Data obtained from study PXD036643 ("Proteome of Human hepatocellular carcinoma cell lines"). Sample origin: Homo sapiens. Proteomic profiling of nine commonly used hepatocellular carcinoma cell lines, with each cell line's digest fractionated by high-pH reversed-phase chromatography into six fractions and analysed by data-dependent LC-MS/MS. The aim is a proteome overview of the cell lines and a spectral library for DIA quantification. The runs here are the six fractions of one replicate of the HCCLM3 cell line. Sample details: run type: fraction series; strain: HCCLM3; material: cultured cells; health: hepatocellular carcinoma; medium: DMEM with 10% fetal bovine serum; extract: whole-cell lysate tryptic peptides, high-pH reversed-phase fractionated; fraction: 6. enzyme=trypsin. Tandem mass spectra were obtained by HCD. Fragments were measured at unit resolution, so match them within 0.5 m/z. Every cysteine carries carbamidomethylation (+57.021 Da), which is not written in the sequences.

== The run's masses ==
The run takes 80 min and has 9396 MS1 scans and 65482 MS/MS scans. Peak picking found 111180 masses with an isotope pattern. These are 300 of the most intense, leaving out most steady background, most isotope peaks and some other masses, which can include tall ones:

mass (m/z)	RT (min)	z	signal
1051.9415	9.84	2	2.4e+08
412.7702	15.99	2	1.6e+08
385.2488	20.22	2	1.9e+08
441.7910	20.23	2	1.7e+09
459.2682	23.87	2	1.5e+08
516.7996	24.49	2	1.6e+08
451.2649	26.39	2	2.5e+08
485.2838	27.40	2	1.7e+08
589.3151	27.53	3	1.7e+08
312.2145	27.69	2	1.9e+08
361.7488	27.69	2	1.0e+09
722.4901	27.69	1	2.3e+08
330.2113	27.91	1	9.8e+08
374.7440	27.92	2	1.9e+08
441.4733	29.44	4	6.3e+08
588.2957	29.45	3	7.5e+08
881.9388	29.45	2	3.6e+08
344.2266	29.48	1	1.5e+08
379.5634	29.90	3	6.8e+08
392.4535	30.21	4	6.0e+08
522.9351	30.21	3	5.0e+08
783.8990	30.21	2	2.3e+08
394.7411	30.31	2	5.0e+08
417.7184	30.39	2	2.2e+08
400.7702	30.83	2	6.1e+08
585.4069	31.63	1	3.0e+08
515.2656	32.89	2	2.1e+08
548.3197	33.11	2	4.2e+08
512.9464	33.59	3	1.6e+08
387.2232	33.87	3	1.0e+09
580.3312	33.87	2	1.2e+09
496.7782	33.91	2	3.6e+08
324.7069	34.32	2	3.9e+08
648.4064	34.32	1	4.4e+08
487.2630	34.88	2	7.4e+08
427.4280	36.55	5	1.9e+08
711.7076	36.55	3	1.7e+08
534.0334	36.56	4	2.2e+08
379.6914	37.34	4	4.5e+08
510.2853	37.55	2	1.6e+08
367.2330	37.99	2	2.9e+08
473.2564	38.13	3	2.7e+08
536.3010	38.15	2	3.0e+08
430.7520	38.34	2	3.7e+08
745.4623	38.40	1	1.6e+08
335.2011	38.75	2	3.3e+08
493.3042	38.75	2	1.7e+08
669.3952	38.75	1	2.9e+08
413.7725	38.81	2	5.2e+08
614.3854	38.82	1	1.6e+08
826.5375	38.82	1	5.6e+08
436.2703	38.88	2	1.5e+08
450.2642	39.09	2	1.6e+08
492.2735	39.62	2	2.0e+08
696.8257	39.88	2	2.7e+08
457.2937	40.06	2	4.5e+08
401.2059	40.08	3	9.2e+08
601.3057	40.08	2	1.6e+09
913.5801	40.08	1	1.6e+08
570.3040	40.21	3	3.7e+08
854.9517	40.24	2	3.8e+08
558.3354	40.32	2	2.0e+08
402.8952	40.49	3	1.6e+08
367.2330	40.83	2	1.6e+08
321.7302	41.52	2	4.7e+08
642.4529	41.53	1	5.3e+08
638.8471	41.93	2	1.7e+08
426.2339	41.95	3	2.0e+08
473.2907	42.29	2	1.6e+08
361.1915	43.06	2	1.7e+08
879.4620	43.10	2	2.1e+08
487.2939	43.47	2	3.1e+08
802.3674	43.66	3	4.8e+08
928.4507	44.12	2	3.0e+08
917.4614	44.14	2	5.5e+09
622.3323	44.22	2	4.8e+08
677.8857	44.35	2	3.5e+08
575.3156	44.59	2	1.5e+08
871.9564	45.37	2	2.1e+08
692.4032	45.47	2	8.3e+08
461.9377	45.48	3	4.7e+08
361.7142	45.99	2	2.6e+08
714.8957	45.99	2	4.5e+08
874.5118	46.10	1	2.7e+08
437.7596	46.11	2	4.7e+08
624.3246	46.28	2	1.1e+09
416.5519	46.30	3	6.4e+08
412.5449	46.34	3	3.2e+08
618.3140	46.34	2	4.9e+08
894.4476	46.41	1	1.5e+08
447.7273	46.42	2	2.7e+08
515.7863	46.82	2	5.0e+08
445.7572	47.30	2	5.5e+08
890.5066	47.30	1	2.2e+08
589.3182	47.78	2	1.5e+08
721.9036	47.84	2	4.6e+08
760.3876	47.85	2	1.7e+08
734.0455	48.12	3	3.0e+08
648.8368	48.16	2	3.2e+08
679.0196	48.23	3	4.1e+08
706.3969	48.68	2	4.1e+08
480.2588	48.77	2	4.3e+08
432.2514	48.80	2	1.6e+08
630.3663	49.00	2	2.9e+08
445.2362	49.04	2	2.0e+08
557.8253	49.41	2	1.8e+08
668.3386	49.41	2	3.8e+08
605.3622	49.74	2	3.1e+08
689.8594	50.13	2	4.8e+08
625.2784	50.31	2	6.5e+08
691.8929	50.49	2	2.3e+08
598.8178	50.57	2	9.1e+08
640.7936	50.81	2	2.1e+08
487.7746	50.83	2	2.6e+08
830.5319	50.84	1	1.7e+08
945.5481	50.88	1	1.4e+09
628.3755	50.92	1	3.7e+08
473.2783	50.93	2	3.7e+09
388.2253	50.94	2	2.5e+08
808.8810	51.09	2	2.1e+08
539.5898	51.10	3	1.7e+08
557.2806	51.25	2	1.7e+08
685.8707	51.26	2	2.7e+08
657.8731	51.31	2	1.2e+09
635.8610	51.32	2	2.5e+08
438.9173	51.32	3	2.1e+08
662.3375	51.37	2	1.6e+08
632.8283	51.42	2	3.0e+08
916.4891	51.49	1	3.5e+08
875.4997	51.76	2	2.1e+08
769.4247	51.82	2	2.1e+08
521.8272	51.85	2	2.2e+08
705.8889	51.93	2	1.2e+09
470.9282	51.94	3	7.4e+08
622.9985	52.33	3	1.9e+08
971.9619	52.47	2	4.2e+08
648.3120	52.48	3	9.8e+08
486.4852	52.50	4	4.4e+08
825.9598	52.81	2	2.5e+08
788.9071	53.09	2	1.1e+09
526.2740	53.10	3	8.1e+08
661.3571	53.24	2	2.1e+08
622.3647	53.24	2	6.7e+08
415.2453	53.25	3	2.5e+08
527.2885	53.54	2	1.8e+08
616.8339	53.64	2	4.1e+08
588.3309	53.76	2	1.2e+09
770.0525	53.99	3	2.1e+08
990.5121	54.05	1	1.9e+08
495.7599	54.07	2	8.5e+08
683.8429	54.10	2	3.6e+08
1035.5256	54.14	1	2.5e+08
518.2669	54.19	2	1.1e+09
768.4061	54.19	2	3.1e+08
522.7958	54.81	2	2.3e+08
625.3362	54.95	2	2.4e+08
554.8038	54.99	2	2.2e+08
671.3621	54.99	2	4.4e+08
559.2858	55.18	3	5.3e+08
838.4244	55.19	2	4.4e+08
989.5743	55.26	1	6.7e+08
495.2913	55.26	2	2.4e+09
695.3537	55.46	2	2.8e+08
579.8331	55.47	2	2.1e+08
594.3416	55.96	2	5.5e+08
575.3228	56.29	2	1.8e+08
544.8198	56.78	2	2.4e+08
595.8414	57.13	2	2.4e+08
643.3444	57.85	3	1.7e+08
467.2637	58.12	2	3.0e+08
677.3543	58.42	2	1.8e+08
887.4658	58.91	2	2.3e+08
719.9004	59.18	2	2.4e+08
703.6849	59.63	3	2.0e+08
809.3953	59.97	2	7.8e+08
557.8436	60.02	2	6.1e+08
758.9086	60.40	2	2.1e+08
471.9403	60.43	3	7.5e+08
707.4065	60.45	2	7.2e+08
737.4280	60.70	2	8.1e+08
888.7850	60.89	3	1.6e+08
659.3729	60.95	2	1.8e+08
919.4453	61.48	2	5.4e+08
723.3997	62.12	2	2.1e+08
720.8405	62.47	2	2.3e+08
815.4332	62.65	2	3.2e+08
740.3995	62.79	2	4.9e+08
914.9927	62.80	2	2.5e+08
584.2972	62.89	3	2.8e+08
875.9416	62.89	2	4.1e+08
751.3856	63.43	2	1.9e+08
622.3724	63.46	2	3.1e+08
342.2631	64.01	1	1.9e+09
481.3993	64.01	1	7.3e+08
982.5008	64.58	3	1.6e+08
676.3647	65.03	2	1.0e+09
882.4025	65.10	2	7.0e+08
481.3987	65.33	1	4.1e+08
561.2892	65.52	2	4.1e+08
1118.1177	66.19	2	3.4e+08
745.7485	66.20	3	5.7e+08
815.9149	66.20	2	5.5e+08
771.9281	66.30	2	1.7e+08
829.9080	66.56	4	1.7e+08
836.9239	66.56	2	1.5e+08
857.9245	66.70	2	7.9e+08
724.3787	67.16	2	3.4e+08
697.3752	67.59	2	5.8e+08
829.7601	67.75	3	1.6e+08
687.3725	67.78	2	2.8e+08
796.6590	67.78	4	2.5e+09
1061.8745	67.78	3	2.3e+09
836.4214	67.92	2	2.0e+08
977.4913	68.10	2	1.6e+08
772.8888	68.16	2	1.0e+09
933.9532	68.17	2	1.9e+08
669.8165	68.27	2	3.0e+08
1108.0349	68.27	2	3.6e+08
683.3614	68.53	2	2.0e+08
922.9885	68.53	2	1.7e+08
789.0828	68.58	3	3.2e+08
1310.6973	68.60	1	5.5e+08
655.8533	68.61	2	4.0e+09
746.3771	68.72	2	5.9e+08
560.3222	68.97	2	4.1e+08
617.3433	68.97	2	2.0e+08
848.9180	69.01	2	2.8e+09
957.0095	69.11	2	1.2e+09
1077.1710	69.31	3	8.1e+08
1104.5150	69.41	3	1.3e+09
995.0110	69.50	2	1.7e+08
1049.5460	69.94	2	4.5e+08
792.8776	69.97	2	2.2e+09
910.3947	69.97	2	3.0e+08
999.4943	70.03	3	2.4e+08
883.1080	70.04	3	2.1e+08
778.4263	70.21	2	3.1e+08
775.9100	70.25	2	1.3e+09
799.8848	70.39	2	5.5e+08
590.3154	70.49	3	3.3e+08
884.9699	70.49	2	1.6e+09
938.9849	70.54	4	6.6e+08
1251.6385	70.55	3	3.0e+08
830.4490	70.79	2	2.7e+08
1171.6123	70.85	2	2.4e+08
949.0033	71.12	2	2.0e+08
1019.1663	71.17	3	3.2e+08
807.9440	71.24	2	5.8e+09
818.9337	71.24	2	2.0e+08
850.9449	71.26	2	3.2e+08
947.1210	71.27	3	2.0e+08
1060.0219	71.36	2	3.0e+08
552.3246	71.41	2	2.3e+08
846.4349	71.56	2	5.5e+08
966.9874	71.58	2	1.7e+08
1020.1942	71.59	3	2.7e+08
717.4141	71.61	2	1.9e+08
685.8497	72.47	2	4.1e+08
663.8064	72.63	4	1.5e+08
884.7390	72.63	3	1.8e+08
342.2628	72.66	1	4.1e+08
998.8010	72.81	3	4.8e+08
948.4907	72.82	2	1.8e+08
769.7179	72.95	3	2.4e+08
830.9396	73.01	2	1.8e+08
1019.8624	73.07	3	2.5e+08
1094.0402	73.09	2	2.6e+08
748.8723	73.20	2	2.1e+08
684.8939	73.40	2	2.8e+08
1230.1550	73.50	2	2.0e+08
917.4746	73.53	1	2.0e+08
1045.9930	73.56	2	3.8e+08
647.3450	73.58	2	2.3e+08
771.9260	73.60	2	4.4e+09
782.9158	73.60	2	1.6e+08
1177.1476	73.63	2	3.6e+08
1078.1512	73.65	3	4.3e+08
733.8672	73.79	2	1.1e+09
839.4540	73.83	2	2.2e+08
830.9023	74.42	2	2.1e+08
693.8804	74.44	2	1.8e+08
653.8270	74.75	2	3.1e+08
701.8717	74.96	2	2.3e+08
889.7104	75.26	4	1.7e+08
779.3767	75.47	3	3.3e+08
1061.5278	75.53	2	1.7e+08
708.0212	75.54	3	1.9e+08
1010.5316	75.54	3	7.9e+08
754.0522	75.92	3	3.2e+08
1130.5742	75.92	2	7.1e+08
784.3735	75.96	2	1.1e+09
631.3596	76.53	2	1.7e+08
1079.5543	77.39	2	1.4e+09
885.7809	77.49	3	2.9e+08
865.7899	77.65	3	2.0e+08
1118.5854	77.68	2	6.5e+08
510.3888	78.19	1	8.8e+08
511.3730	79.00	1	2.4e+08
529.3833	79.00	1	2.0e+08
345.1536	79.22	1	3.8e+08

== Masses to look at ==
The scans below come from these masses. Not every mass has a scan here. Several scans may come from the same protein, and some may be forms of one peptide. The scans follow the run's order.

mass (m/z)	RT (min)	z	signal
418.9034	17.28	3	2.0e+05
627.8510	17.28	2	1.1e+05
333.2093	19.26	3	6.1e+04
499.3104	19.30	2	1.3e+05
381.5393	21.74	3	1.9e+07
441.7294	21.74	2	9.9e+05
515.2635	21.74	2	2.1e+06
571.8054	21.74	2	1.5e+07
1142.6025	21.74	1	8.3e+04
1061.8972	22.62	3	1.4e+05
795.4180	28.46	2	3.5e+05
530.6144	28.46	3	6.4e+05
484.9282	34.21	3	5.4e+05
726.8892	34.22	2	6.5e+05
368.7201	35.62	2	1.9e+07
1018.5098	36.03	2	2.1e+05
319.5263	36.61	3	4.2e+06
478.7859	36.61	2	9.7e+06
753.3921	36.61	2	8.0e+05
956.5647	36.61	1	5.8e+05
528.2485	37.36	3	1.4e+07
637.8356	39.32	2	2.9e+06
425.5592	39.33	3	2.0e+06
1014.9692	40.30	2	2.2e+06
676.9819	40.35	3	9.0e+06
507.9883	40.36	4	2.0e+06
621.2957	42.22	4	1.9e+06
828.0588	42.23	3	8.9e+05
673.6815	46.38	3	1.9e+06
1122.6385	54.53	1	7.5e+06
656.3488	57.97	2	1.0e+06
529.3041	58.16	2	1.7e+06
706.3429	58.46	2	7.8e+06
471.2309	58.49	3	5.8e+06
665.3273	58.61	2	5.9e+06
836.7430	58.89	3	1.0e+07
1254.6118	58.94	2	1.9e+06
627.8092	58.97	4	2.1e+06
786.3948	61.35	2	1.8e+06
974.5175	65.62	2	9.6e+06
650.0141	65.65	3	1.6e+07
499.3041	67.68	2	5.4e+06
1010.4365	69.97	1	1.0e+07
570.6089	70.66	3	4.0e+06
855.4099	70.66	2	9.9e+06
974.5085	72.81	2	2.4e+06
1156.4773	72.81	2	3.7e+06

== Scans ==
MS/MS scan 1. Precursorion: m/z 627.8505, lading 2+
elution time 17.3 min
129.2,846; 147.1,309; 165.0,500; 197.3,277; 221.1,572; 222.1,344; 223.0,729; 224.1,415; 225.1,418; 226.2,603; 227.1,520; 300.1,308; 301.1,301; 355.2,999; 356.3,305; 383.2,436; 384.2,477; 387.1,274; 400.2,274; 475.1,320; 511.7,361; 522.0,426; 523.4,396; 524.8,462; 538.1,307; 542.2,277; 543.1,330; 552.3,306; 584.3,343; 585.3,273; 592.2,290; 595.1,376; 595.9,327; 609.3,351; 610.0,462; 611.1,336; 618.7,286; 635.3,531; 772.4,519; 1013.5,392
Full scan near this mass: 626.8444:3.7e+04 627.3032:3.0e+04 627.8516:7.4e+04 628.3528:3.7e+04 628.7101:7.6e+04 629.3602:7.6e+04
Candidate sequences:
1. KLLQHLNCTK	99%
Protein: Caspase-10 (CASP10, Q92851)
Interpreted peaks: 147.1 [y1], 635.3 [y5], 772.4 [y6], 387.1 [y6^2+], 1013.5 [y8], 355.2 [b3], 129.2 [y1-18], 225.1 [b2-17], 618.7 [prec-18^2+], 356.3 [b3 iso1]

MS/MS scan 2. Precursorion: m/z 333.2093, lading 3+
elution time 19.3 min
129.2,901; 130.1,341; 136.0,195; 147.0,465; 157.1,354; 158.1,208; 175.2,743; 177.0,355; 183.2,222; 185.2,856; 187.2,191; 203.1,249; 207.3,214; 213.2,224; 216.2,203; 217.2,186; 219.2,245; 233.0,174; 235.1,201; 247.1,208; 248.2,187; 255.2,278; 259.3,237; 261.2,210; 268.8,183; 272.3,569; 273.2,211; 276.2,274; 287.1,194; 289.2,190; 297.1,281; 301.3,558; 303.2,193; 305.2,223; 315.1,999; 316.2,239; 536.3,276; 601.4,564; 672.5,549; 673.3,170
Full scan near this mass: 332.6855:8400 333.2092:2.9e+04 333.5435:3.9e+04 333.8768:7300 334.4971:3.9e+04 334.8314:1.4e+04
Candidate sequences:
1. LVLAGGSKPR	98%
Protein: Transcription elongation factor SPT5 (SUPT5H, O00267)
Interpreted peaks: 175.2 [y1], 272.3 [y2], 601.4 [y6], 301.3 [y6^2+], 672.5 [y7], 213.2 [b2], 157.1 [y1-18], 255.2 [y2-17], 185.2 [a2], 673.3 [y7 iso1]

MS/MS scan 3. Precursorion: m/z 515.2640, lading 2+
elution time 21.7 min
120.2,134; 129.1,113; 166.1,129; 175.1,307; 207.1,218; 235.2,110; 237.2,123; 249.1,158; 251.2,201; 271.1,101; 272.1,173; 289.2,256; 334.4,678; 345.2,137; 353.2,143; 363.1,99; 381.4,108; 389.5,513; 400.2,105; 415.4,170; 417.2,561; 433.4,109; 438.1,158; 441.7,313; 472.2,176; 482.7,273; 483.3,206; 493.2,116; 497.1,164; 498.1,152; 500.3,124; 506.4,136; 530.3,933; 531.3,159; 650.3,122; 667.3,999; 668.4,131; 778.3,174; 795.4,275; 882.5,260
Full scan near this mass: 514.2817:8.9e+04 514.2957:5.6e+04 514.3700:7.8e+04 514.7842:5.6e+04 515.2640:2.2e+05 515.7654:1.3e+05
Candidate sequences:
1. FSQHLQNR	99%
Protein: Presequence protease, mitochondrial (PITRM1, Q5JRX3)
Interpreted peaks: 175.1 [y1], 289.2 [y2], 417.2 [y3], 530.3 [y4], 667.3 [y5], 334.4 [y5^2+], 795.4 [y6], 882.5 [y7], 441.7 [y7^2+], 235.2 [b2], 363.1 [b3], 500.3 [b4], 271.1 [y2-18], 272.1 [y2-17], 400.2 [y3-17], 650.3 [y5-17], 345.2 [b3-18], 207.1 [a2], 472.2 [a4], 506.4 [prec-18^2+], 531.3 [y4 iso1], 668.4 [y5 iso1]

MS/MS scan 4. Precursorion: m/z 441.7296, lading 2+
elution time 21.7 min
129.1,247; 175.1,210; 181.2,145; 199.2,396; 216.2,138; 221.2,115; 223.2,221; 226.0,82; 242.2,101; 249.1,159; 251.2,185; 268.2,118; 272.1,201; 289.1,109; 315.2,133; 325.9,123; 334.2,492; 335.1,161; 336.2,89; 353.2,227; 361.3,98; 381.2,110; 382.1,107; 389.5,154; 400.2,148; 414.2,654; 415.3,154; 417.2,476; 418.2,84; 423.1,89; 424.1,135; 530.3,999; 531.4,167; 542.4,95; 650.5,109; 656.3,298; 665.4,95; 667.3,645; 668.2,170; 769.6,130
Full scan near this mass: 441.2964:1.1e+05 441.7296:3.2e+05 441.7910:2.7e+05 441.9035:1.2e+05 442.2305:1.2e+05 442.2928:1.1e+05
Against scan 3, this peptide measures about 147.07 Da lighter. The two peak together, so the shorter may have broken off the longer in the ion source. Shared peaks include that scan's y1, y2, y3, y4, y5 and y5^2+. Shifted by that mass: that scan's b3 to 216.2 (b2 here), b4 to 353.2 (b3 here).
Candidate sequences:
1. SQHLQNR	99%
Protein: Presequence protease, mitochondrial (PITRM1, Q5JRX3)
Interpreted peaks: 175.1 [y1], 289.1 [y2], 417.2 [y3], 530.3 [y4], 667.3 [y5], 334.2 [y5^2+], 216.2 [b2], 353.2 [b3], 272.1 [y2-17], 400.2 [y3-17], 418.2 [y3 iso1], 531.4 [y4 iso1], 668.2 [y5 iso1]

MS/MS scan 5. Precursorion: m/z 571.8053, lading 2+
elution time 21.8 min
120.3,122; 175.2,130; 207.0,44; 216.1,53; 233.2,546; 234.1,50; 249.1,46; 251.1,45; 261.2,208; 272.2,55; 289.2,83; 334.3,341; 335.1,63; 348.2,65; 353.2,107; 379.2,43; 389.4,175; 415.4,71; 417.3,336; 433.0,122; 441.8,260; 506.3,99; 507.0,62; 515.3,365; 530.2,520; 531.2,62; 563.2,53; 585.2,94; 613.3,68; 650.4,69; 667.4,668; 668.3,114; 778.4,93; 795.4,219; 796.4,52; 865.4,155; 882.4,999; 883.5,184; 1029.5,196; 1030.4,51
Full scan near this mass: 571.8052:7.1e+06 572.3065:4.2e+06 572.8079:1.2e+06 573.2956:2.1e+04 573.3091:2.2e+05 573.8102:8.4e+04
Against scan 3, this peptide measures about 113.08 Da heavier. The two peak together, so the shorter may have broken off the longer in the ion source. Recurring here: scan 3's y2, y3, y4, y5, y5^2+, y6, y7 and y7^2+. Moved by the same mass: that scan's b2 to 348.2 (b3 here), b4 to 613.3 (b5 here).
Candidate sequences:
1. IFSQHLQNR	99%
Protein: Presequence protease, mitochondrial (PITRM1, Q5JRX3)
Interpreted peaks: 175.2 [y1], 289.2 [y2], 417.3 [y3], 530.2 [y4], 667.4 [y5], 334.3 [y5^2+], 795.4 [y6], 882.4 [y7], 441.8 [y7^2+], 1029.5 [y8], 515.3 [y8^2+], 261.2 [b2], 348.2 [b3], 613.3 [b5], 272.2 [y2-17], 650.4 [y5-17], 778.4 [y6-17], 865.4 [y7-17], 506.3 [y8-18^2+], 233.2 [a2], 120.3 [F immonium], 531.2 [y4 iso1], 668.3 [y5 iso1], 796.4 [y6 iso1], 883.5 [y7 iso1], 1030.4 [y8 iso1]

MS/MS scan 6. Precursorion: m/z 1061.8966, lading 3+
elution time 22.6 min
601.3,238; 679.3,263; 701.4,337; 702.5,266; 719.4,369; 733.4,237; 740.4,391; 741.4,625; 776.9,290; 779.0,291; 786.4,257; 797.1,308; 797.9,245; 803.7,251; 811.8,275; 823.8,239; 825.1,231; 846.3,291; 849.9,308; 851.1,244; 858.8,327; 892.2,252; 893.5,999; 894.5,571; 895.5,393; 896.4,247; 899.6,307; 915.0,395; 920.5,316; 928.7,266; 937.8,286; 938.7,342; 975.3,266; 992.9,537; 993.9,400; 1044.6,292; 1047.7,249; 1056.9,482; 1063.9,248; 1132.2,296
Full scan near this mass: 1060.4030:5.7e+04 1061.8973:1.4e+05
Candidate sequences:
1. RPVRPHTVEKPVPSSSGGDAHVPHGSQVIR	60%
2. another sequence or form	40%
Protein: Presequence protease, mitochondrial (PITRM1, Q5JRX3), if the peptide is right
Interpreted peaks: 893.5 [y8], 846.3 [y17^2+], 1056.9 [y21^2+], 797.1 [b23^3+], 1047.7 [y21-18^2+], 1044.6 [a9], 992.9 [b19^2+ or y20^2+]

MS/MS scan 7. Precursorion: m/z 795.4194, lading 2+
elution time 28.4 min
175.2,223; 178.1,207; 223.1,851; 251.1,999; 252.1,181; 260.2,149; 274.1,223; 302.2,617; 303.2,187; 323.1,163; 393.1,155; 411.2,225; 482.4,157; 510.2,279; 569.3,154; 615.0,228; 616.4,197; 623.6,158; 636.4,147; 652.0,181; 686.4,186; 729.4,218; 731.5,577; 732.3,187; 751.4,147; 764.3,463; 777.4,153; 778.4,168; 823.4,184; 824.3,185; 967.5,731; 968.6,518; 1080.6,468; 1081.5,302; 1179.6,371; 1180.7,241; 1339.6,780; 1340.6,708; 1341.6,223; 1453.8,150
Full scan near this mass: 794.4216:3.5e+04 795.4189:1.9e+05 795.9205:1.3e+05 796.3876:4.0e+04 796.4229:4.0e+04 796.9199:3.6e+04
Candidate sequences:
1. HLCVIGSHAVNGVAR	99%
Protein: Glycogen phosphorylase, brain form (PYGB, P11216)
Interpreted peaks: 175.2 [y1], 686.4 [y7], 823.4 [y8], 967.5 [y10], 1080.6 [y11], 1179.6 [y12], 1339.6 [y13], 251.1 [b2], 411.2 [b3], 510.2 [b4], 393.1 [b3-18], 223.1 [a2], 482.4 [a4], 968.6 [y10 iso1], 1081.5 [y11 iso1], 1180.7 [y12 iso1], 1340.6 [y13 iso1]

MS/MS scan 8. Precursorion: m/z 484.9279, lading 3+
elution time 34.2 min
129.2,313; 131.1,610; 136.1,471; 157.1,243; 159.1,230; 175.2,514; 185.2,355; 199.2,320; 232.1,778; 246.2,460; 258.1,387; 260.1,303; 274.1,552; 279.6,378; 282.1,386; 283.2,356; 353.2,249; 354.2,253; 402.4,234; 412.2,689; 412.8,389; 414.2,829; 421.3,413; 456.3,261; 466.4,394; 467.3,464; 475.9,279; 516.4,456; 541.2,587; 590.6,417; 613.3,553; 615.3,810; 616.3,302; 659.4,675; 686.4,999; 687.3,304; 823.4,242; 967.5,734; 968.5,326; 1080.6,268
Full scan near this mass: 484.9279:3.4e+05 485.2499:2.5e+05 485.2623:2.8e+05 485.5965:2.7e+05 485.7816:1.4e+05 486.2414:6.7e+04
Against scan 7, this peptide measures about 137.06 Da lighter. Shared peaks include scan 7's y1, y7, y8, y10 and y11. Moved by the same mass: that scan's b3 to 274.1 (b2 here).
Candidate sequences:
1. LCVIGSHAVNGVAR	99%
Protein: Glycogen phosphorylase, brain form (PYGB, P11216)
Interpreted peaks: 175.2 [y1], 246.2 [y2], 402.4 [y4], 516.4 [y5], 615.3 [y6], 686.4 [y7], 823.4 [y8], 412.2 [y8^2+], 967.5 [y10], 1080.6 [y11], 541.2 [y11^2+], 590.6 [y12^2+], 274.1 [b2], 157.1 [y1-18], 616.3 [y6 iso1], 687.3 [y7 iso1], 968.5 [y10 iso1]

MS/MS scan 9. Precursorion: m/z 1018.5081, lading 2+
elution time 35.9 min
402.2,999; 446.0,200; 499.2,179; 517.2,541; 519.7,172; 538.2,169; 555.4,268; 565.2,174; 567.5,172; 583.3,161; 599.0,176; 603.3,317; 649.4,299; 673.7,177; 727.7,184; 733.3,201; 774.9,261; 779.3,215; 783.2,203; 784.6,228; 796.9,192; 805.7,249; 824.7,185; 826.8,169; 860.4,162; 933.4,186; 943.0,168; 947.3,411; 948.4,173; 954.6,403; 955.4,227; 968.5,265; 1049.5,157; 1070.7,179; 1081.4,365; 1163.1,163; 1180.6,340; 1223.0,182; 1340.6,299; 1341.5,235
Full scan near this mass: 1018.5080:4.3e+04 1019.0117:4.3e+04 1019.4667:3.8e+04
Candidate sequences:
1. INM(+15.99)AHLCVIGSHAVN(+0.98)GVAR	98%
Protein: Glycogen phosphorylase, brain form (PYGB, P11216)
Interpreted peaks: 402.2 [y4], 517.2 [y5], 968.5 [y10], 1081.4 [y11], 1180.6 [y12], 1340.6 [y13], 446.0 [b4], 583.3 [b5], 499.2 [y5-18], 565.2 [b5-18], 555.4 [a5], 1341.5 [y13 iso1]

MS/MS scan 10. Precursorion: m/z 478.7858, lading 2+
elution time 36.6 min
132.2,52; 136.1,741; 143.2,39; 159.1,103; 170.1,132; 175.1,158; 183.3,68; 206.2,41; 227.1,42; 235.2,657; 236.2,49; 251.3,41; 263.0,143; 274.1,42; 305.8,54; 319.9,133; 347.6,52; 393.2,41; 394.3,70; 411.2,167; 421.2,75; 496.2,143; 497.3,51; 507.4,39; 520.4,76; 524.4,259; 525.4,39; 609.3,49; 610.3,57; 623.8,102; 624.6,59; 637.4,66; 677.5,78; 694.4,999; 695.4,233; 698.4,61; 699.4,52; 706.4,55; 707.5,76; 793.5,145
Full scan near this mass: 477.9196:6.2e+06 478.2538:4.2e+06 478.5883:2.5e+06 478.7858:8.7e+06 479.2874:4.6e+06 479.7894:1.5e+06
Candidate sequences:
1. YVGILHVR	99%
Protein: LEM domain-containing protein 2 (LEMD2, Q8NC56)
Interpreted peaks: 175.1 [y1], 274.1 [y2], 411.2 [y3], 524.4 [y4], 637.4 [y5], 694.4 [y6], 793.5 [y7], 393.2 [y3-18], 394.3 [y3-17], 507.4 [y4-17], 677.5 [y6-17], 235.2 [a2], 263.0 [b2 or y4^2+], 525.4 [y4 iso1], 695.4 [y6 iso1]

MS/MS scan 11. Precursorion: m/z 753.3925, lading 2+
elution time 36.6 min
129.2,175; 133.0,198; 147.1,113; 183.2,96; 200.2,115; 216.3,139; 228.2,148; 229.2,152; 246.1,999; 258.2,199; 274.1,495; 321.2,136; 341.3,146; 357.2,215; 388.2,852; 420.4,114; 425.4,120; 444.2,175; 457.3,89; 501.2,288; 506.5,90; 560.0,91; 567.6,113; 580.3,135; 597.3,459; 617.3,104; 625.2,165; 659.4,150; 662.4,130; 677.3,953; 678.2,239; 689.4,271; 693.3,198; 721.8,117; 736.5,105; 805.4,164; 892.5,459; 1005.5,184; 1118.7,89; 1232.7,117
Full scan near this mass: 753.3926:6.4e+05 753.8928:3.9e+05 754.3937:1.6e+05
Candidate sequences:
1. CLNLISKPCVSSK	99%
Protein: Differentially expressed in FDCP 8 homolog (DEF8, Q6ZN54)
Interpreted peaks: 147.1 [y1], 321.2 [y3], 420.4 [y4], 580.3 [y5], 677.3 [y6], 805.4 [y7], 892.5 [y8], 1005.5 [y9], 1118.7 [y10], 560.0 [y10^2+], 1232.7 [y11], 274.1 [b2], 388.2 [b3], 501.2 [b4], 129.2 [y1-18], 659.4 [y6-18], 597.3 [b5-17], 133.0 [a1], 246.1 [a2], 678.2 [y6 iso1]

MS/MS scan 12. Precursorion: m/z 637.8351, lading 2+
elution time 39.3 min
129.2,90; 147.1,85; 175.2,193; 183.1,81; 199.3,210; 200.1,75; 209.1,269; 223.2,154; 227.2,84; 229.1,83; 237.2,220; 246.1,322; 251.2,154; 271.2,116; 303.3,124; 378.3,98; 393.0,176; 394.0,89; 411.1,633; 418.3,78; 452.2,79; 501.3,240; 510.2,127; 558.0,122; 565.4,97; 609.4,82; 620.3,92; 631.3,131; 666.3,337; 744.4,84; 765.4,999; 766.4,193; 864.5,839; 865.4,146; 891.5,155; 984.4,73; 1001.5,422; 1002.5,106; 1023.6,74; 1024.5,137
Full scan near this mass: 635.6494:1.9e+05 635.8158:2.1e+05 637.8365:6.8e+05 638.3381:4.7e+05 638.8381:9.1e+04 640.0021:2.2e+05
Candidate sequences:
1. CLHVVTLYNR	99%
Protein: Glycogen phosphorylase, brain form (PYGB, P11216)
Interpreted peaks: 175.2 [y1], 452.2 [y3], 565.4 [y4], 666.3 [y5], 765.4 [y6], 864.5 [y7], 1001.5 [y8], 501.3 [y8^2+], 558.0 [y9^2+], 411.1 [b3], 510.2 [b4], 609.4 [b5], 271.2 [y2-18], 984.4 [y8-17], 246.1 [a2], 766.4 [y6 iso1], 865.4 [y7 iso1], 1002.5 [y8 iso1]

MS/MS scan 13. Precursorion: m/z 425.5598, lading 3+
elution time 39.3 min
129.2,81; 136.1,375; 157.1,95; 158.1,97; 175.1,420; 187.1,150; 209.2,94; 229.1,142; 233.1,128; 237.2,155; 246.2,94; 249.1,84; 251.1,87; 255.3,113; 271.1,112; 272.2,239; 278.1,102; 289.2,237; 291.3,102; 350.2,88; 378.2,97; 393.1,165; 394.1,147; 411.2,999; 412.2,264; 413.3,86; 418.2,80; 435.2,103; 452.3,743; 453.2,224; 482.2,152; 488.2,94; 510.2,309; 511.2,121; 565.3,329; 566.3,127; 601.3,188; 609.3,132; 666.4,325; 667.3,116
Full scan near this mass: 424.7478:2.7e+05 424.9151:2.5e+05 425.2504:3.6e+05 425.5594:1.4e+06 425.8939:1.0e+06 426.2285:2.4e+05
The same neutral mass as scan 12, in a different charge state and at about the same time. Shared peaks include scan 12's b3, b4, b5, y1, y3, y4 and y5.
Candidate sequences:
1. CLHVVTLYNR	99%
Protein: Glycogen phosphorylase, brain form (PYGB, P11216)
Interpreted peaks: 175.1 [y1], 289.2 [y2], 452.3 [y3], 565.3 [y4], 666.4 [y5], 411.2 [b3], 510.2 [b4], 609.3 [b5], 157.1 [y1-18], 158.1 [y1-17], 271.1 [y2-18], 435.2 [y3-17], 393.1 [b3-18], 136.1 [Y immonium], 453.2 [y3 iso1], 511.2 [b4 iso1], 566.3 [y4 iso1], 667.3 [y5 iso1]

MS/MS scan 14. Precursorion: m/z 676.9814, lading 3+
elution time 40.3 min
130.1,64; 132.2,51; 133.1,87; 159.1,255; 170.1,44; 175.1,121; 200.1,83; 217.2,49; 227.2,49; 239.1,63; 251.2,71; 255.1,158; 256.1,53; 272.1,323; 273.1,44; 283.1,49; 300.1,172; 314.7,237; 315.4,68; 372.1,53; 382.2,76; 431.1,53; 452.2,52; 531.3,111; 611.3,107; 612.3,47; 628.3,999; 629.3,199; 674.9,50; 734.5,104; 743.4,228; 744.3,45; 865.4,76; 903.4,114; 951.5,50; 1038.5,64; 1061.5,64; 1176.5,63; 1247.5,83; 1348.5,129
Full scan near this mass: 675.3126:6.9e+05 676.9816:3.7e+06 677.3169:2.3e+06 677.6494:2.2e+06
Candidate sequences:
1. WLMLHTADSACDPNNKR	99%
Protein: WASH complex subunit 5 (WASHC5, Q12768)
Interpreted peaks: 175.1 [y1], 531.3 [y4], 628.3 [y5], 314.7 [y5^2+], 372.1 [y6^2+], 903.4 [y7], 452.2 [y7^2+], 1061.5 [y9], 1176.5 [y10], 1247.5 [y11], 1348.5 [y12], 674.9 [y12^2+], 865.4 [y15^2+], 300.1 [b2], 431.1 [b3], 611.3 [y5-17], 734.5 [y13-18^2+], 283.1 [b2-17], 272.1 [a2], 743.4 [y6 or y13^2+], 159.1 [W immonium], 612.3 [y5-17 iso1], 629.3 [y5 iso1]

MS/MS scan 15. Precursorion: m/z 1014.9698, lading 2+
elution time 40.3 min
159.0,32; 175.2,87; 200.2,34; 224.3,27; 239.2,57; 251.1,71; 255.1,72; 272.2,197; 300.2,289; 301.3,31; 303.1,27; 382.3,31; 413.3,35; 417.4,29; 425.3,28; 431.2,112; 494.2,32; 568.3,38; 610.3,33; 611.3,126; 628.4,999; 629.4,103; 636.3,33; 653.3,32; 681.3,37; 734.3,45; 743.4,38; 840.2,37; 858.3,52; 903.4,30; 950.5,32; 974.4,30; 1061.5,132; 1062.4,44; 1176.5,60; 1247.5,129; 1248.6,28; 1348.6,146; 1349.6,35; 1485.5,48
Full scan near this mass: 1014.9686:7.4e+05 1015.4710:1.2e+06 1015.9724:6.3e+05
Same neutral mass as scan 14, at another charge and at about the same time. Recurring here: scan 14's b3, y1, y5, y7, y9, y10, y11 and y12.
Candidate sequences:
1. WLMLHTADSACDPNNKR	99%
Protein: WASH complex subunit 5 (WASHC5, Q12768)
Interpreted peaks: 175.2 [y1], 303.1 [y2], 417.4 [y3], 628.4 [y5], 743.4 [y6], 903.4 [y7], 974.4 [y8], 1061.5 [y9], 1176.5 [y10], 1247.5 [y11], 1348.6 [y12], 300.2 [b2], 431.2 [b3], 681.3 [b5], 610.3 [y5-18], 611.3 [y5-17], 734.3 [y13-18^2+], 413.3 [b3-18], 950.5 [b8-18], 272.2 [a2], 653.3 [a5], 629.4 [y5 iso1], 1062.4 [y9 iso1], 1248.6 [y11 iso1], 1349.6 [y12 iso1]

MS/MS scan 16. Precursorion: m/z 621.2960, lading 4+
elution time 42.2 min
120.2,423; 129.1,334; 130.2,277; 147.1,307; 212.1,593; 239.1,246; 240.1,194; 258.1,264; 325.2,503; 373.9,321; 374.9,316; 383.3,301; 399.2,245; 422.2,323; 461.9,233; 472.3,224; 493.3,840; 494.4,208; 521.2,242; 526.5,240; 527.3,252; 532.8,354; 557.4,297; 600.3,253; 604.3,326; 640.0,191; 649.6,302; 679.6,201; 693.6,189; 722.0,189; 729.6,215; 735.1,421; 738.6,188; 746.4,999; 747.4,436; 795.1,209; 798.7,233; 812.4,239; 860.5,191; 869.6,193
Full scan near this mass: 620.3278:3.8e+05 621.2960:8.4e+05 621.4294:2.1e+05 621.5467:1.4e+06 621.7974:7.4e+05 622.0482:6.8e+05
Candidate sequences:
1. FNHEQHEYYHTHIPNIFQK	90%
Protein: Formin-binding protein 1 (FNBP1, Q96RU3)
Interpreted peaks: 147.1 [y1], 422.2 [y3], 325.2 [y5^2+], 746.4 [y6], 373.9 [y6^2+], 521.2 [y12^3+], 399.2 [b3], 461.9 [b7^2+], 693.6 [b10^2+], 812.4 [b12^2+], 129.1 [y1-18], 258.1 [y2-17], 120.2 [F immonium], 747.4 [y6 iso1]

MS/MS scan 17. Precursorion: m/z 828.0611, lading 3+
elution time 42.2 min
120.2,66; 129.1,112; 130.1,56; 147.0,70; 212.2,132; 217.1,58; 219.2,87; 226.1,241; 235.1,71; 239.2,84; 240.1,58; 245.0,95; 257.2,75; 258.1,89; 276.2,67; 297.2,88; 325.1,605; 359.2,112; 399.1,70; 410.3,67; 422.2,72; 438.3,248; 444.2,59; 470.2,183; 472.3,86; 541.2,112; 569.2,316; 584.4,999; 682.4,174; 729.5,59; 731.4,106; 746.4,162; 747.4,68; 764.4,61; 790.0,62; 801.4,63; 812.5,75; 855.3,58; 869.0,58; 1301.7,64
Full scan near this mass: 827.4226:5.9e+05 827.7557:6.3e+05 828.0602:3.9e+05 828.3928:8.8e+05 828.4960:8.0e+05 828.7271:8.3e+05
The same neutral mass as scan 16, at another charge and at about the same time. The peaks in common include that scan's b3, b12^2+, y1, y3, y5^2+ and y6.
Candidate sequences:
1. FNHEQHEYYHTHIPNIFQK	90%
Protein: Formin-binding protein 1 (FNBP1, Q96RU3)
Interpreted peaks: 147.0 [y1], 422.2 [y3], 325.1 [y5^2+], 746.4 [y6], 399.1 [b3], 812.5 [b12^2+], 869.0 [b13^2+], 129.1 [y1-18], 257.2 [y2-18], 258.1 [y2-17], 729.5 [y6-17], 245.0 [b2-17], 747.4 [y6 iso1]

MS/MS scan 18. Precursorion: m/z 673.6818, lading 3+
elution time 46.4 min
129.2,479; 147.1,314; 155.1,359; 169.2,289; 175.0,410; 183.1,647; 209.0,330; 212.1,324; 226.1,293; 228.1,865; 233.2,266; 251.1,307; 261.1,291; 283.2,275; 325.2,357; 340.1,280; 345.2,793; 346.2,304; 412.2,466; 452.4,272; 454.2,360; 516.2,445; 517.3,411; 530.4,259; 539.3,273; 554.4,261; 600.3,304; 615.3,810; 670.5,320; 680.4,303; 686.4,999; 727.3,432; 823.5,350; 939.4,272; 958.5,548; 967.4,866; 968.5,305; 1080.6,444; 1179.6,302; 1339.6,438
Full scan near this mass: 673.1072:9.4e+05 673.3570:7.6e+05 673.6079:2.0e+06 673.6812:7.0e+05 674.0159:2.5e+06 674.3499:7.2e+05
Against scan 7, the neutral mass is about 429.20 Da heavier. The peaks in common include scan 7's y1, y7, y8, y10, y11, y12 and y13. Moved by the same mass: that scan's b2 to 680.4 (b6 here), b4 to 939.4 (b8 here).
Candidate sequences:
1. INMAHLCVIGSHAVNGVAR	99%
Protein: Glycogen phosphorylase, brain form (PYGB, P11216)
Interpreted peaks: 175.0 [y1], 345.2 [y3], 516.2 [y5], 615.3 [y6], 686.4 [y7], 823.5 [y8], 967.4 [y10], 1080.6 [y11], 1179.6 [y12], 1339.6 [y13], 670.5 [y13^2+], 727.3 [y14^2+], 554.4 [y16^3+], 228.1 [b2], 680.4 [b6], 939.4 [b8], 539.3 [a5], 412.2 [b4-18 or y8^2+], 968.5 [y10 iso1]

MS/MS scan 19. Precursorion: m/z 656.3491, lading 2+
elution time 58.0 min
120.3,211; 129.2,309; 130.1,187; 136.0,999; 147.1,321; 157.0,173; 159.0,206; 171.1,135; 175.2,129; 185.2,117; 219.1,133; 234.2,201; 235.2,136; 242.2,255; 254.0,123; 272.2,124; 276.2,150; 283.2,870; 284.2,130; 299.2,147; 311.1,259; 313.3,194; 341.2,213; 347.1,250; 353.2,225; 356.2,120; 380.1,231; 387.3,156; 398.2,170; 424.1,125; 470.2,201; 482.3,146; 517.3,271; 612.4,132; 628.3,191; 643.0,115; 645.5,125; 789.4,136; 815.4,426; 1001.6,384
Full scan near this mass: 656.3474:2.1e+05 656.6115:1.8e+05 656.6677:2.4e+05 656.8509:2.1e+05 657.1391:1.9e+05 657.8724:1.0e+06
Candidate sequences:
1. YFSVGLQGIAEK	99%
Protein: Presequence protease, mitochondrial (PITRM1, Q5JRX3)
Interpreted peaks: 147.1 [y1], 276.2 [y2], 347.1 [y3], 517.3 [y5], 815.4 [y8], 1001.6 [y10], 311.1 [b2], 398.2 [b3], 129.2 [y1-18], 628.3 [y6-17], 380.1 [b3-18], 283.2 [a2]

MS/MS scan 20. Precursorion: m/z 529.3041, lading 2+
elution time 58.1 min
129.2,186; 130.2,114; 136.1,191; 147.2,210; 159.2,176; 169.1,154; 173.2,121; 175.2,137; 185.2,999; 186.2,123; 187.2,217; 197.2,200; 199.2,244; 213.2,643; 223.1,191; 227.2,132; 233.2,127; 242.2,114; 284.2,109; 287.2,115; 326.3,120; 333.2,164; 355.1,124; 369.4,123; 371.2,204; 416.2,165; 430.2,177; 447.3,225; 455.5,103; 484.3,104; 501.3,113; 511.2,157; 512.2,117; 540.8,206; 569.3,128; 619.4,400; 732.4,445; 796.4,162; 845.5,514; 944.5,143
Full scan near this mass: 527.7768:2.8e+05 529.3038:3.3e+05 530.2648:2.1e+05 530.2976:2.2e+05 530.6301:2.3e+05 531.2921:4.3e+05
Candidate sequences:
1. IVILGDNWK	99%
Protein: SEC14-like protein 4 (SEC14L4, Q9UDX3)
Interpreted peaks: 147.2 [y1], 333.2 [y2], 447.3 [y3], 619.4 [y5], 732.4 [y6], 845.5 [y7], 944.5 [y8], 213.2 [b2], 326.3 [b3], 129.2 [y1-18], 185.2 [a2], 159.2 [W immonium]

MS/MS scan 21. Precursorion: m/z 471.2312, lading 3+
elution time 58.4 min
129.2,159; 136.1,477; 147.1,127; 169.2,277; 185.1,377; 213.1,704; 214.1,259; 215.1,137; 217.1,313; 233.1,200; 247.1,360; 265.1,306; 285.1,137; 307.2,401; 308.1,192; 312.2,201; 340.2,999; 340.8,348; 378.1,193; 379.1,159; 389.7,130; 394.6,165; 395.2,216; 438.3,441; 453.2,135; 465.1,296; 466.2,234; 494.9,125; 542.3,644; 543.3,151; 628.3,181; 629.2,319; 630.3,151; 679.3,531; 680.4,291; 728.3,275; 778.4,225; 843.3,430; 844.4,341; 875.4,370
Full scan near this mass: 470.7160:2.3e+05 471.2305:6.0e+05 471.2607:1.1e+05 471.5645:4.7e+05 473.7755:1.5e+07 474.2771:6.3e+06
Candidate sequences:
1. EYMLPVHFYGR	99%
Protein: Glycogen phosphorylase, brain form (PYGB, P11216)
Interpreted peaks: 395.2 [y3], 542.3 [y4], 679.3 [y5], 340.2 [y5^2+], 778.4 [y6], 389.7 [y6^2+], 875.4 [y7], 438.3 [y7^2+], 494.9 [y8^2+], 147.1 [b2^2+], 378.1 [y3-17], 265.1 [a2], 136.1 [Y immonium], 543.3 [y4 iso1], 680.4 [y5 iso1]

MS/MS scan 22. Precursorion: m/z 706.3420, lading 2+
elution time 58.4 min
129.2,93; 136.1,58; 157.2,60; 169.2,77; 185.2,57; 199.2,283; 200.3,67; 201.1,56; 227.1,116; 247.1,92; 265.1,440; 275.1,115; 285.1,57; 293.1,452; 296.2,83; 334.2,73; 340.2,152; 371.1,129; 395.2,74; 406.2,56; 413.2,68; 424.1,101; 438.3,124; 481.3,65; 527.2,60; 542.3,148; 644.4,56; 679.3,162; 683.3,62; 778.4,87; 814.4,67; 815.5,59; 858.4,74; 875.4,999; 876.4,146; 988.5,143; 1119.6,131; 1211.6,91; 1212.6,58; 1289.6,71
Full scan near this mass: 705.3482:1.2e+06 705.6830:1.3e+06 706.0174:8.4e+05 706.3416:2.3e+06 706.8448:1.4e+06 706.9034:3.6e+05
The same neutral mass as scan 21, in a different charge state and at about the same time. Recurring here: scan 21's y3, y4, y5, y5^2+, y6, y7 and y7^2+.
Candidate sequences:
1. EYMLPVHFYGR	99%
Protein: Glycogen phosphorylase, brain form (PYGB, P11216)
Interpreted peaks: 395.2 [y3], 542.3 [y4], 679.3 [y5], 340.2 [y5^2+], 778.4 [y6], 875.4 [y7], 438.3 [y7^2+], 988.5 [y8], 1119.6 [y9], 293.1 [b2], 424.1 [b3], 157.2 [y1-18], 858.4 [y7-17], 275.1 [b2-18], 406.2 [b3-18], 265.1 [a2], 136.1 [Y immonium], 876.4 [y7 iso1]

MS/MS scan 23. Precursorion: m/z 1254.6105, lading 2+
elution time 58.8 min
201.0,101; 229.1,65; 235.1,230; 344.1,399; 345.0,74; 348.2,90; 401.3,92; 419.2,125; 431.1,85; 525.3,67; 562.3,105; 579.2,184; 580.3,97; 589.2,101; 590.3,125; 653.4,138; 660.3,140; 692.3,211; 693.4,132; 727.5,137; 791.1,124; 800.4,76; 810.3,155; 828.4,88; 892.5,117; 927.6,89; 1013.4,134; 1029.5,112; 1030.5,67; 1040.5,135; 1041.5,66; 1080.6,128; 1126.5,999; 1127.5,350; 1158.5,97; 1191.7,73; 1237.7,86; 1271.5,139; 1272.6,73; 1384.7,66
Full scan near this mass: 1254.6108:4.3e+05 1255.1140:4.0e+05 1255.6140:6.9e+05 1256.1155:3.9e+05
Candidate sequences:
1. TTPMDSTGVPHILEHTVLCGSQK	99%
Protein: Presequence protease, mitochondrial (PITRM1, Q5JRX3)
Interpreted peaks: 419.2 [y4], 579.2 [y5], 692.3 [y6], 892.5 [y8], 1029.5 [y9], 1158.5 [y10], 1271.5 [y11], 1384.7 [y12], 431.1 [b4], 1237.7 [b12], 344.1 [y3-18], 401.3 [y4-18], 1030.5 [y9 iso1], 1272.6 [y11 iso1]

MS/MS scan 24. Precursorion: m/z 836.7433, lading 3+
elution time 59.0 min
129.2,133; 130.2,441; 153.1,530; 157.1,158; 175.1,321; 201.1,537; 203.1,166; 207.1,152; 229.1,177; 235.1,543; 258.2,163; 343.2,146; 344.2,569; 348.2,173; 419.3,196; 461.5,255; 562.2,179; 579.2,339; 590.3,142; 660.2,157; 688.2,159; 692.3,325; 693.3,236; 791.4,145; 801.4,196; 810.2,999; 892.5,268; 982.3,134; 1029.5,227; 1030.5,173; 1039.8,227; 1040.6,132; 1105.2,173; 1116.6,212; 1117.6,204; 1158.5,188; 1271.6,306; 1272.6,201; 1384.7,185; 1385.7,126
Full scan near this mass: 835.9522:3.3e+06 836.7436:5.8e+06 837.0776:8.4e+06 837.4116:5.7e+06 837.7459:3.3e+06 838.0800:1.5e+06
Same neutral mass as scan 23, in a different charge state and at about the same time. Recurring here: that scan's y4, y5, y6, y8, y9, y10, y11 and y12.
Candidate sequences:
1. TTPMDSTGVPHILEHTVLCGSQK	99%
Protein: Presequence protease, mitochondrial (PITRM1, Q5JRX3)
Interpreted peaks: 419.3 [y4], 579.2 [y5], 692.3 [y6], 791.4 [y7], 892.5 [y8], 1029.5 [y9], 1158.5 [y10], 1271.6 [y11], 1384.7 [y12], 810.2 [y14^2+], 982.3 [y18^2+], 1039.8 [y19^2+], 1105.2 [y20^2+], 203.1 [b2], 258.2 [y2-17], 344.2 [y3-18], 562.2 [y5-17], 175.1 [a2], 1030.5 [y9 iso1], 1272.6 [y11 iso1], 1385.7 [y12 iso1]

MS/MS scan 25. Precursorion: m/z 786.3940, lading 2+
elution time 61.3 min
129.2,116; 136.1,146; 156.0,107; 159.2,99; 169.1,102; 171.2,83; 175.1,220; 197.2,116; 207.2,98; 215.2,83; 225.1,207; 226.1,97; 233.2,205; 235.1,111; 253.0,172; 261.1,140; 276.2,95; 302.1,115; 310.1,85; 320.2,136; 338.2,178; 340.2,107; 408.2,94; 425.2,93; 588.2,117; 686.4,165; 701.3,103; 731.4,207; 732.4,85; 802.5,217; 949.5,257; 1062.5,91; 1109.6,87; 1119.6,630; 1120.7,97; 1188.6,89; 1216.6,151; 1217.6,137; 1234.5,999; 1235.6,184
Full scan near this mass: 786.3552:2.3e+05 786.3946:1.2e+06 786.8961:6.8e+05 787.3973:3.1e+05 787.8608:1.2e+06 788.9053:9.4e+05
Candidate sequences:
1. LSHN(+0.98)GIFTLYSYR	98%
Protein: Presequence protease, mitochondrial (PITRM1, Q5JRX3)
Interpreted peaks: 175.1 [y1], 425.2 [y3], 588.2 [y4], 701.3 [y5], 802.5 [y6], 949.5 [y7], 1062.5 [y8], 1119.6 [y9], 1234.5 [y10], 686.4 [y11^2+], 408.2 [y3-17], 310.1 [a3], 320.2 [b3-18 or y2-18], 338.2 [y2 or b3], 1216.6 [b11-18 or y10-18], 136.1 [Y immonium], 1120.7 [y9 iso1], 1235.6 [y10 iso1]

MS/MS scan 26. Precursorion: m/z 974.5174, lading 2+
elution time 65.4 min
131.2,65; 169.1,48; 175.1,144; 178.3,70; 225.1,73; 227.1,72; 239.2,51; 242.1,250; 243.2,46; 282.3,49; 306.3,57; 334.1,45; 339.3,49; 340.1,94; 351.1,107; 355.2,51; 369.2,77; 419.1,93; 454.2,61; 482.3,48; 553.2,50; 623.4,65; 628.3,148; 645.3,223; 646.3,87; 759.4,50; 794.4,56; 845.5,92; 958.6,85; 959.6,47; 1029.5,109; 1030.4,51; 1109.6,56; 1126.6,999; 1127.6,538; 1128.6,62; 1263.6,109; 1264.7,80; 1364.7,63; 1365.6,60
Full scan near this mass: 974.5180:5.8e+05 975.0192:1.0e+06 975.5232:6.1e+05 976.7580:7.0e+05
Candidate sequences:
1. IQLNDTHPALSIPELMR	99%
Protein: Glycogen phosphorylase, brain form (PYGB, P11216)
Interpreted peaks: 175.1 [y1], 306.3 [y2], 419.1 [y3], 645.3 [y5], 845.5 [y7], 958.6 [y8], 1029.5 [y9], 1126.6 [y10], 1263.6 [y11], 1364.7 [y12], 242.1 [b2], 355.2 [b3], 628.3 [y5-17], 1109.6 [y10-17], 623.4 [y11-18^2+], 225.1 [b2-17], 794.4 [a7], 646.3 [y5 iso1], 959.6 [y8 iso1], 1030.4 [y9 iso1], 1127.6 [y10 iso1], 1264.7 [y11 iso1], 1365.6 [y12 iso1]

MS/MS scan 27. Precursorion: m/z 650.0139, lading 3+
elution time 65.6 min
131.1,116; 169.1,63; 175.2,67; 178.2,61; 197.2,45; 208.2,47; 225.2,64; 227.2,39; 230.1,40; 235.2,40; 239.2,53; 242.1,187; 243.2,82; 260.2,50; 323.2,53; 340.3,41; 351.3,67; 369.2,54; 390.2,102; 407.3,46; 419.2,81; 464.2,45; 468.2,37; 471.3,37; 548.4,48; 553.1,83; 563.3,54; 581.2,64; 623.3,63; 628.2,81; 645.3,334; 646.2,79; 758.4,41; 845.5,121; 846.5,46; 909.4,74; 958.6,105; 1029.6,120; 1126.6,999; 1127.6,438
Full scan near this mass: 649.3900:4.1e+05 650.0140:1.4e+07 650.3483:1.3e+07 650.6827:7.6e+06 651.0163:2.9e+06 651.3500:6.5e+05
The same neutral mass as scan 26, in a different charge state and at about the same time. The peaks in common include that scan's b2, y1, y3, y5, y7, y8, y9 and y10.
Candidate sequences:
1. IQLNDTHPALSIPELMR	99%
Protein: Glycogen phosphorylase, brain form (PYGB, P11216)
Interpreted peaks: 175.2 [y1], 419.2 [y3], 548.4 [y4], 645.3 [y5], 323.2 [y5^2+], 758.4 [y6], 845.5 [y7], 958.6 [y8], 1029.6 [y9], 1126.6 [y10], 242.1 [b2], 628.2 [y5-17], 623.3 [y11-18^2+], 225.2 [b2-17], 646.2 [y5 iso1], 846.5 [y7 iso1], 1127.6 [y10 iso1]

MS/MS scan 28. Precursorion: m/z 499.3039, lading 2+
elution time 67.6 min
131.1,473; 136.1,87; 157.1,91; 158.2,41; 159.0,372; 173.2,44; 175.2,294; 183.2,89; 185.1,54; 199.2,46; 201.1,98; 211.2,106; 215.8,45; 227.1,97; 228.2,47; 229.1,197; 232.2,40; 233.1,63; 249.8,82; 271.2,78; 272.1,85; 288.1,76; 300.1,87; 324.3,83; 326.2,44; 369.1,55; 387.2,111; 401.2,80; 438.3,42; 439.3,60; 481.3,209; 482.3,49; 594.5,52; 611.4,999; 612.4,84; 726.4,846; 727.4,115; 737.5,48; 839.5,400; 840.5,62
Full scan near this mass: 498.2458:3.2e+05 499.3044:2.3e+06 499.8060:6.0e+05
Candidate sequences:
1. SALDLPLLR	99%
Protein: WASH complex subunit 5 (WASHC5, Q12768)
Interpreted peaks: 175.2 [y1], 288.1 [y2], 401.2 [y3], 249.8 [y4^2+], 611.4 [y5], 726.4 [y6], 839.5 [y7], 159.0 [b2], 272.1 [b3], 387.2 [b4], 157.1 [y1-18], 271.2 [y2-17], 481.3 [y4-17], 594.5 [y5-17], 369.1 [b4-18], 131.1 [a2], 612.4 [y5 iso1], 727.4 [y6 iso1], 840.5 [y7 iso1]

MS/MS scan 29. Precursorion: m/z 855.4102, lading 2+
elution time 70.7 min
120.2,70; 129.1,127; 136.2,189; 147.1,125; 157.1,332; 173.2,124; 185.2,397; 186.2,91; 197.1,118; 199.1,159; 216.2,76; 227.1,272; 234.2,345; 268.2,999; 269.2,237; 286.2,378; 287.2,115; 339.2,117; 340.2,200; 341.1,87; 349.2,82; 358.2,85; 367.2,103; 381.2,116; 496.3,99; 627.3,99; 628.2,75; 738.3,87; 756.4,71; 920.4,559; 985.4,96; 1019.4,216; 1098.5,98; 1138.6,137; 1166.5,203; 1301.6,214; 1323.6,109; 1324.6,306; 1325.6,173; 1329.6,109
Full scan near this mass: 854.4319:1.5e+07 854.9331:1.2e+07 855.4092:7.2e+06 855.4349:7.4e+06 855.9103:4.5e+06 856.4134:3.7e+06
Candidate sequences:
1. GRDFELSDVFYFSK	99%
Protein: Glycerol-3-phosphate acyltransferase 3 (GPAT3, Q53EU6)
Interpreted peaks: 147.1 [y1], 234.2 [y2], 381.2 [y3], 920.4 [b8], 1019.4 [b9], 1166.5 [b10], 1329.6 [b11], 129.1 [y1-18], 216.2 [y2-18], 197.1 [b2-17], 1138.6 [a10], 1301.6 [a11], 120.2 [F immonium], 136.2 [Y immonium]

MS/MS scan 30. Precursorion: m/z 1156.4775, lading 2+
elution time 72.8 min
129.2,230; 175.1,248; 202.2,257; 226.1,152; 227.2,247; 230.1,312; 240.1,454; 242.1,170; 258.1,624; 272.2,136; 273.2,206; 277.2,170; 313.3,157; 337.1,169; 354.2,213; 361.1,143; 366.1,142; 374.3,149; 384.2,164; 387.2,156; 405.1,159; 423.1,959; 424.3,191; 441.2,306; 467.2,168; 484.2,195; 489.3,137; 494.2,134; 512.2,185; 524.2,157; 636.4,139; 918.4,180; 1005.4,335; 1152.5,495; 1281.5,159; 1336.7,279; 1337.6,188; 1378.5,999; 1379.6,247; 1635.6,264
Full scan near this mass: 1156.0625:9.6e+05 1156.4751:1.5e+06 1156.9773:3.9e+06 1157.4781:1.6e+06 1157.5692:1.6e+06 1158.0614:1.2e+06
Candidate sequences:
1. EQNSAFPCPEFSSFCYWR	99%
Protein: Phosphatidate phosphatase LPIN2 (LPIN2, Q92539)
Interpreted peaks: 175.1 [y1], 361.1 [y2], 524.2 [y3], 918.4 [y6], 1005.4 [y7], 1152.5 [y8], 1281.5 [y9], 1378.5 [y10], 1635.6 [y12], 258.1 [b2], 240.1 [b2-18], 354.2 [b3-18], 441.2 [b4-18], 512.2 [b5-18], 230.1 [a2], 1379.6 [y10 iso1]

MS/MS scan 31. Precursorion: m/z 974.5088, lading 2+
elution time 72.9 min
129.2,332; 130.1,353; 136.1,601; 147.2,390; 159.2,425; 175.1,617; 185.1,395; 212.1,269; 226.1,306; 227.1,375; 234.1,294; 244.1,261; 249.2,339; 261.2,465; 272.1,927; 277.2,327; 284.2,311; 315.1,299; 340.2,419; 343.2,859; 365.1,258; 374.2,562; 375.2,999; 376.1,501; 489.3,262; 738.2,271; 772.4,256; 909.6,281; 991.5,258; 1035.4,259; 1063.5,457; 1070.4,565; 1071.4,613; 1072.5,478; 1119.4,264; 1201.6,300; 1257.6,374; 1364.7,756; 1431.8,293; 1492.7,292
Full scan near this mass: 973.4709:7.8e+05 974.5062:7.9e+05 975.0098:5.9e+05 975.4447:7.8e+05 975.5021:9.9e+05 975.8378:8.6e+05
Candidate sequences:
1. SAIAIQGGLTELPWDGGLK plus a sodium ion in place of a proton (+21.982 Da), site not determined	90%
Protein: Glycerol-3-phosphate acyltransferase 3 (GPAT3, Q53EU6)
Interpreted peaks: 147.2 [y1], 374.2 [y4], 489.3 [y5], 772.4 [y7], 1364.7 [y13], 1492.7 [y14], 272.1 [b3], 343.2 [b4], 1063.5 [b11], 129.2 [y1-18], 130.1 [y1-17], 738.2 [y14-18^2+], 244.1 [a3], 315.1 [a4], 1035.4 [a11], 1431.8 [a14]

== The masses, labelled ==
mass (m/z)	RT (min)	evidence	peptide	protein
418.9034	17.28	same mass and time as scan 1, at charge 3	KLLQHLNCTK	CASP10
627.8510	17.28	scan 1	KLLQHLNCTK	CASP10
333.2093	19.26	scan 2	LVLAGGSKPR	SUPT5H
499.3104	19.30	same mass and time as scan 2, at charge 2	LVLAGGSKPR	SUPT5H
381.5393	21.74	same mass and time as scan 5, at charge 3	IFSQHLQNR	PITRM1
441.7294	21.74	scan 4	SQHLQNR	PITRM1
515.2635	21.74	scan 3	FSQHLQNR	PITRM1
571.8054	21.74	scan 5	IFSQHLQNR	PITRM1
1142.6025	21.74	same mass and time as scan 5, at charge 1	IFSQHLQNR	PITRM1
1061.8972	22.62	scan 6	RPVRPHTVEKPVPSSSGGDAHVPHGSQVIR (uncertain)	PITRM1, if the peptide is right
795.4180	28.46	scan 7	HLCVIGSHAVNGVAR	PYGB
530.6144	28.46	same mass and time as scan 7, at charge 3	HLCVIGSHAVNGVAR	PYGB
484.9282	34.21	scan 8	LCVIGSHAVNGVAR	PYGB
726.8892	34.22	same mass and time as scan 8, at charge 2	LCVIGSHAVNGVAR	PYGB
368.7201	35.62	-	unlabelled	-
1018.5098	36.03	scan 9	INM(+15.99)AHLCVIGSHAVN(+0.98)GVAR	PYGB
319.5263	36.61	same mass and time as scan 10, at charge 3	YVGILHVR	LEMD2
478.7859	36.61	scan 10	YVGILHVR	LEMD2
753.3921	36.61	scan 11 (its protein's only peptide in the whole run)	CLNLISKPCVSSK	DEF8 (rests on one peptide)
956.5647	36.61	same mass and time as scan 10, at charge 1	YVGILHVR	LEMD2
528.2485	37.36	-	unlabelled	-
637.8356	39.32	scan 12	CLHVVTLYNR	PYGB
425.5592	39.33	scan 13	CLHVVTLYNR	PYGB
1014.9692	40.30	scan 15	WLMLHTADSACDPNNKR	WASHC5
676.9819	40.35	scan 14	WLMLHTADSACDPNNKR	WASHC5
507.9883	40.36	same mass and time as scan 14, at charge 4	WLMLHTADSACDPNNKR	WASHC5
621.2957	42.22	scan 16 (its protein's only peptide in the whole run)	FNHEQHEYYHTHIPNIFQK	FNBP1 (rests on one peptide)
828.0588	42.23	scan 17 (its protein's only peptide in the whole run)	FNHEQHEYYHTHIPNIFQK	FNBP1 (rests on one peptide)
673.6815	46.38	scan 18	INMAHLCVIGSHAVNGVAR	PYGB
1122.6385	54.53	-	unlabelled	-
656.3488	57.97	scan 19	YFSVGLQGIAEK	PITRM1
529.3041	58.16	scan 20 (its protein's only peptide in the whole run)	IVILGDNWK	SEC14L4 (rests on one peptide)
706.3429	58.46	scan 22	EYMLPVHFYGR	PYGB
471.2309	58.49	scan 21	EYMLPVHFYGR	PYGB
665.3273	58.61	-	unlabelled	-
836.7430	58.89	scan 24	TTPMDSTGVPHILEHTVLCGSQK	PITRM1
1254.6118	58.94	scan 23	TTPMDSTGVPHILEHTVLCGSQK	PITRM1
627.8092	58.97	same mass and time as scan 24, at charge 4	TTPMDSTGVPHILEHTVLCGSQK	PITRM1
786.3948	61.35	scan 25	LSHN(+0.98)GIFTLYSYR	PITRM1
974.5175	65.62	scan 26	IQLNDTHPALSIPELMR	PYGB
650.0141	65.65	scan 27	IQLNDTHPALSIPELMR	PYGB
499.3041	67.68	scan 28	SALDLPLLR	WASHC5
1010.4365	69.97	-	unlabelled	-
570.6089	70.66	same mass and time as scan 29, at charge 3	GRDFELSDVFYFSK	GPAT3
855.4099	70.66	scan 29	GRDFELSDVFYFSK	GPAT3
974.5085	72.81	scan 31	SAIAIQGGLTELPWDGGLK and a sodium ion in place of a proton (+21.982 Da), position not fixed by the fragments	GPAT3
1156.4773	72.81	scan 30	EQNSAFPCPEFSSFCYWR	LPIN2

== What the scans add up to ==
- Scans 3, 4, 5, 19, 23, 24 and 25: 6 peptides of Presequence protease, mitochondrial (PITRM1, Q5JRX3). These scans cover residues 94-116, 216-224, 388-399 and 912-924 of its 1037 residues. Scan 6 may belong here too.
- Scans 7, 8, 9, 12, 13, 18, 21, 22, 26 and 27: 6 peptides of Glycogen phosphorylase, brain form (PYGB, P11216). These scans cover residues 196-206, 336-352, 440-458 and 581-590 of its 843 residues.
- Scans 14, 15 and 28: 2 peptides of WASH complex subunit 5 (WASHC5, Q12768). These scans cover residues 375-391 and 591-599 of its 1159 residues.
- Scans 29 and 31: 2 peptides of Glycerol-3-phosphate acyltransferase 3 (GPAT3, Q53EU6). These scans cover residues 88-101 and 389-407 of its 434 residues.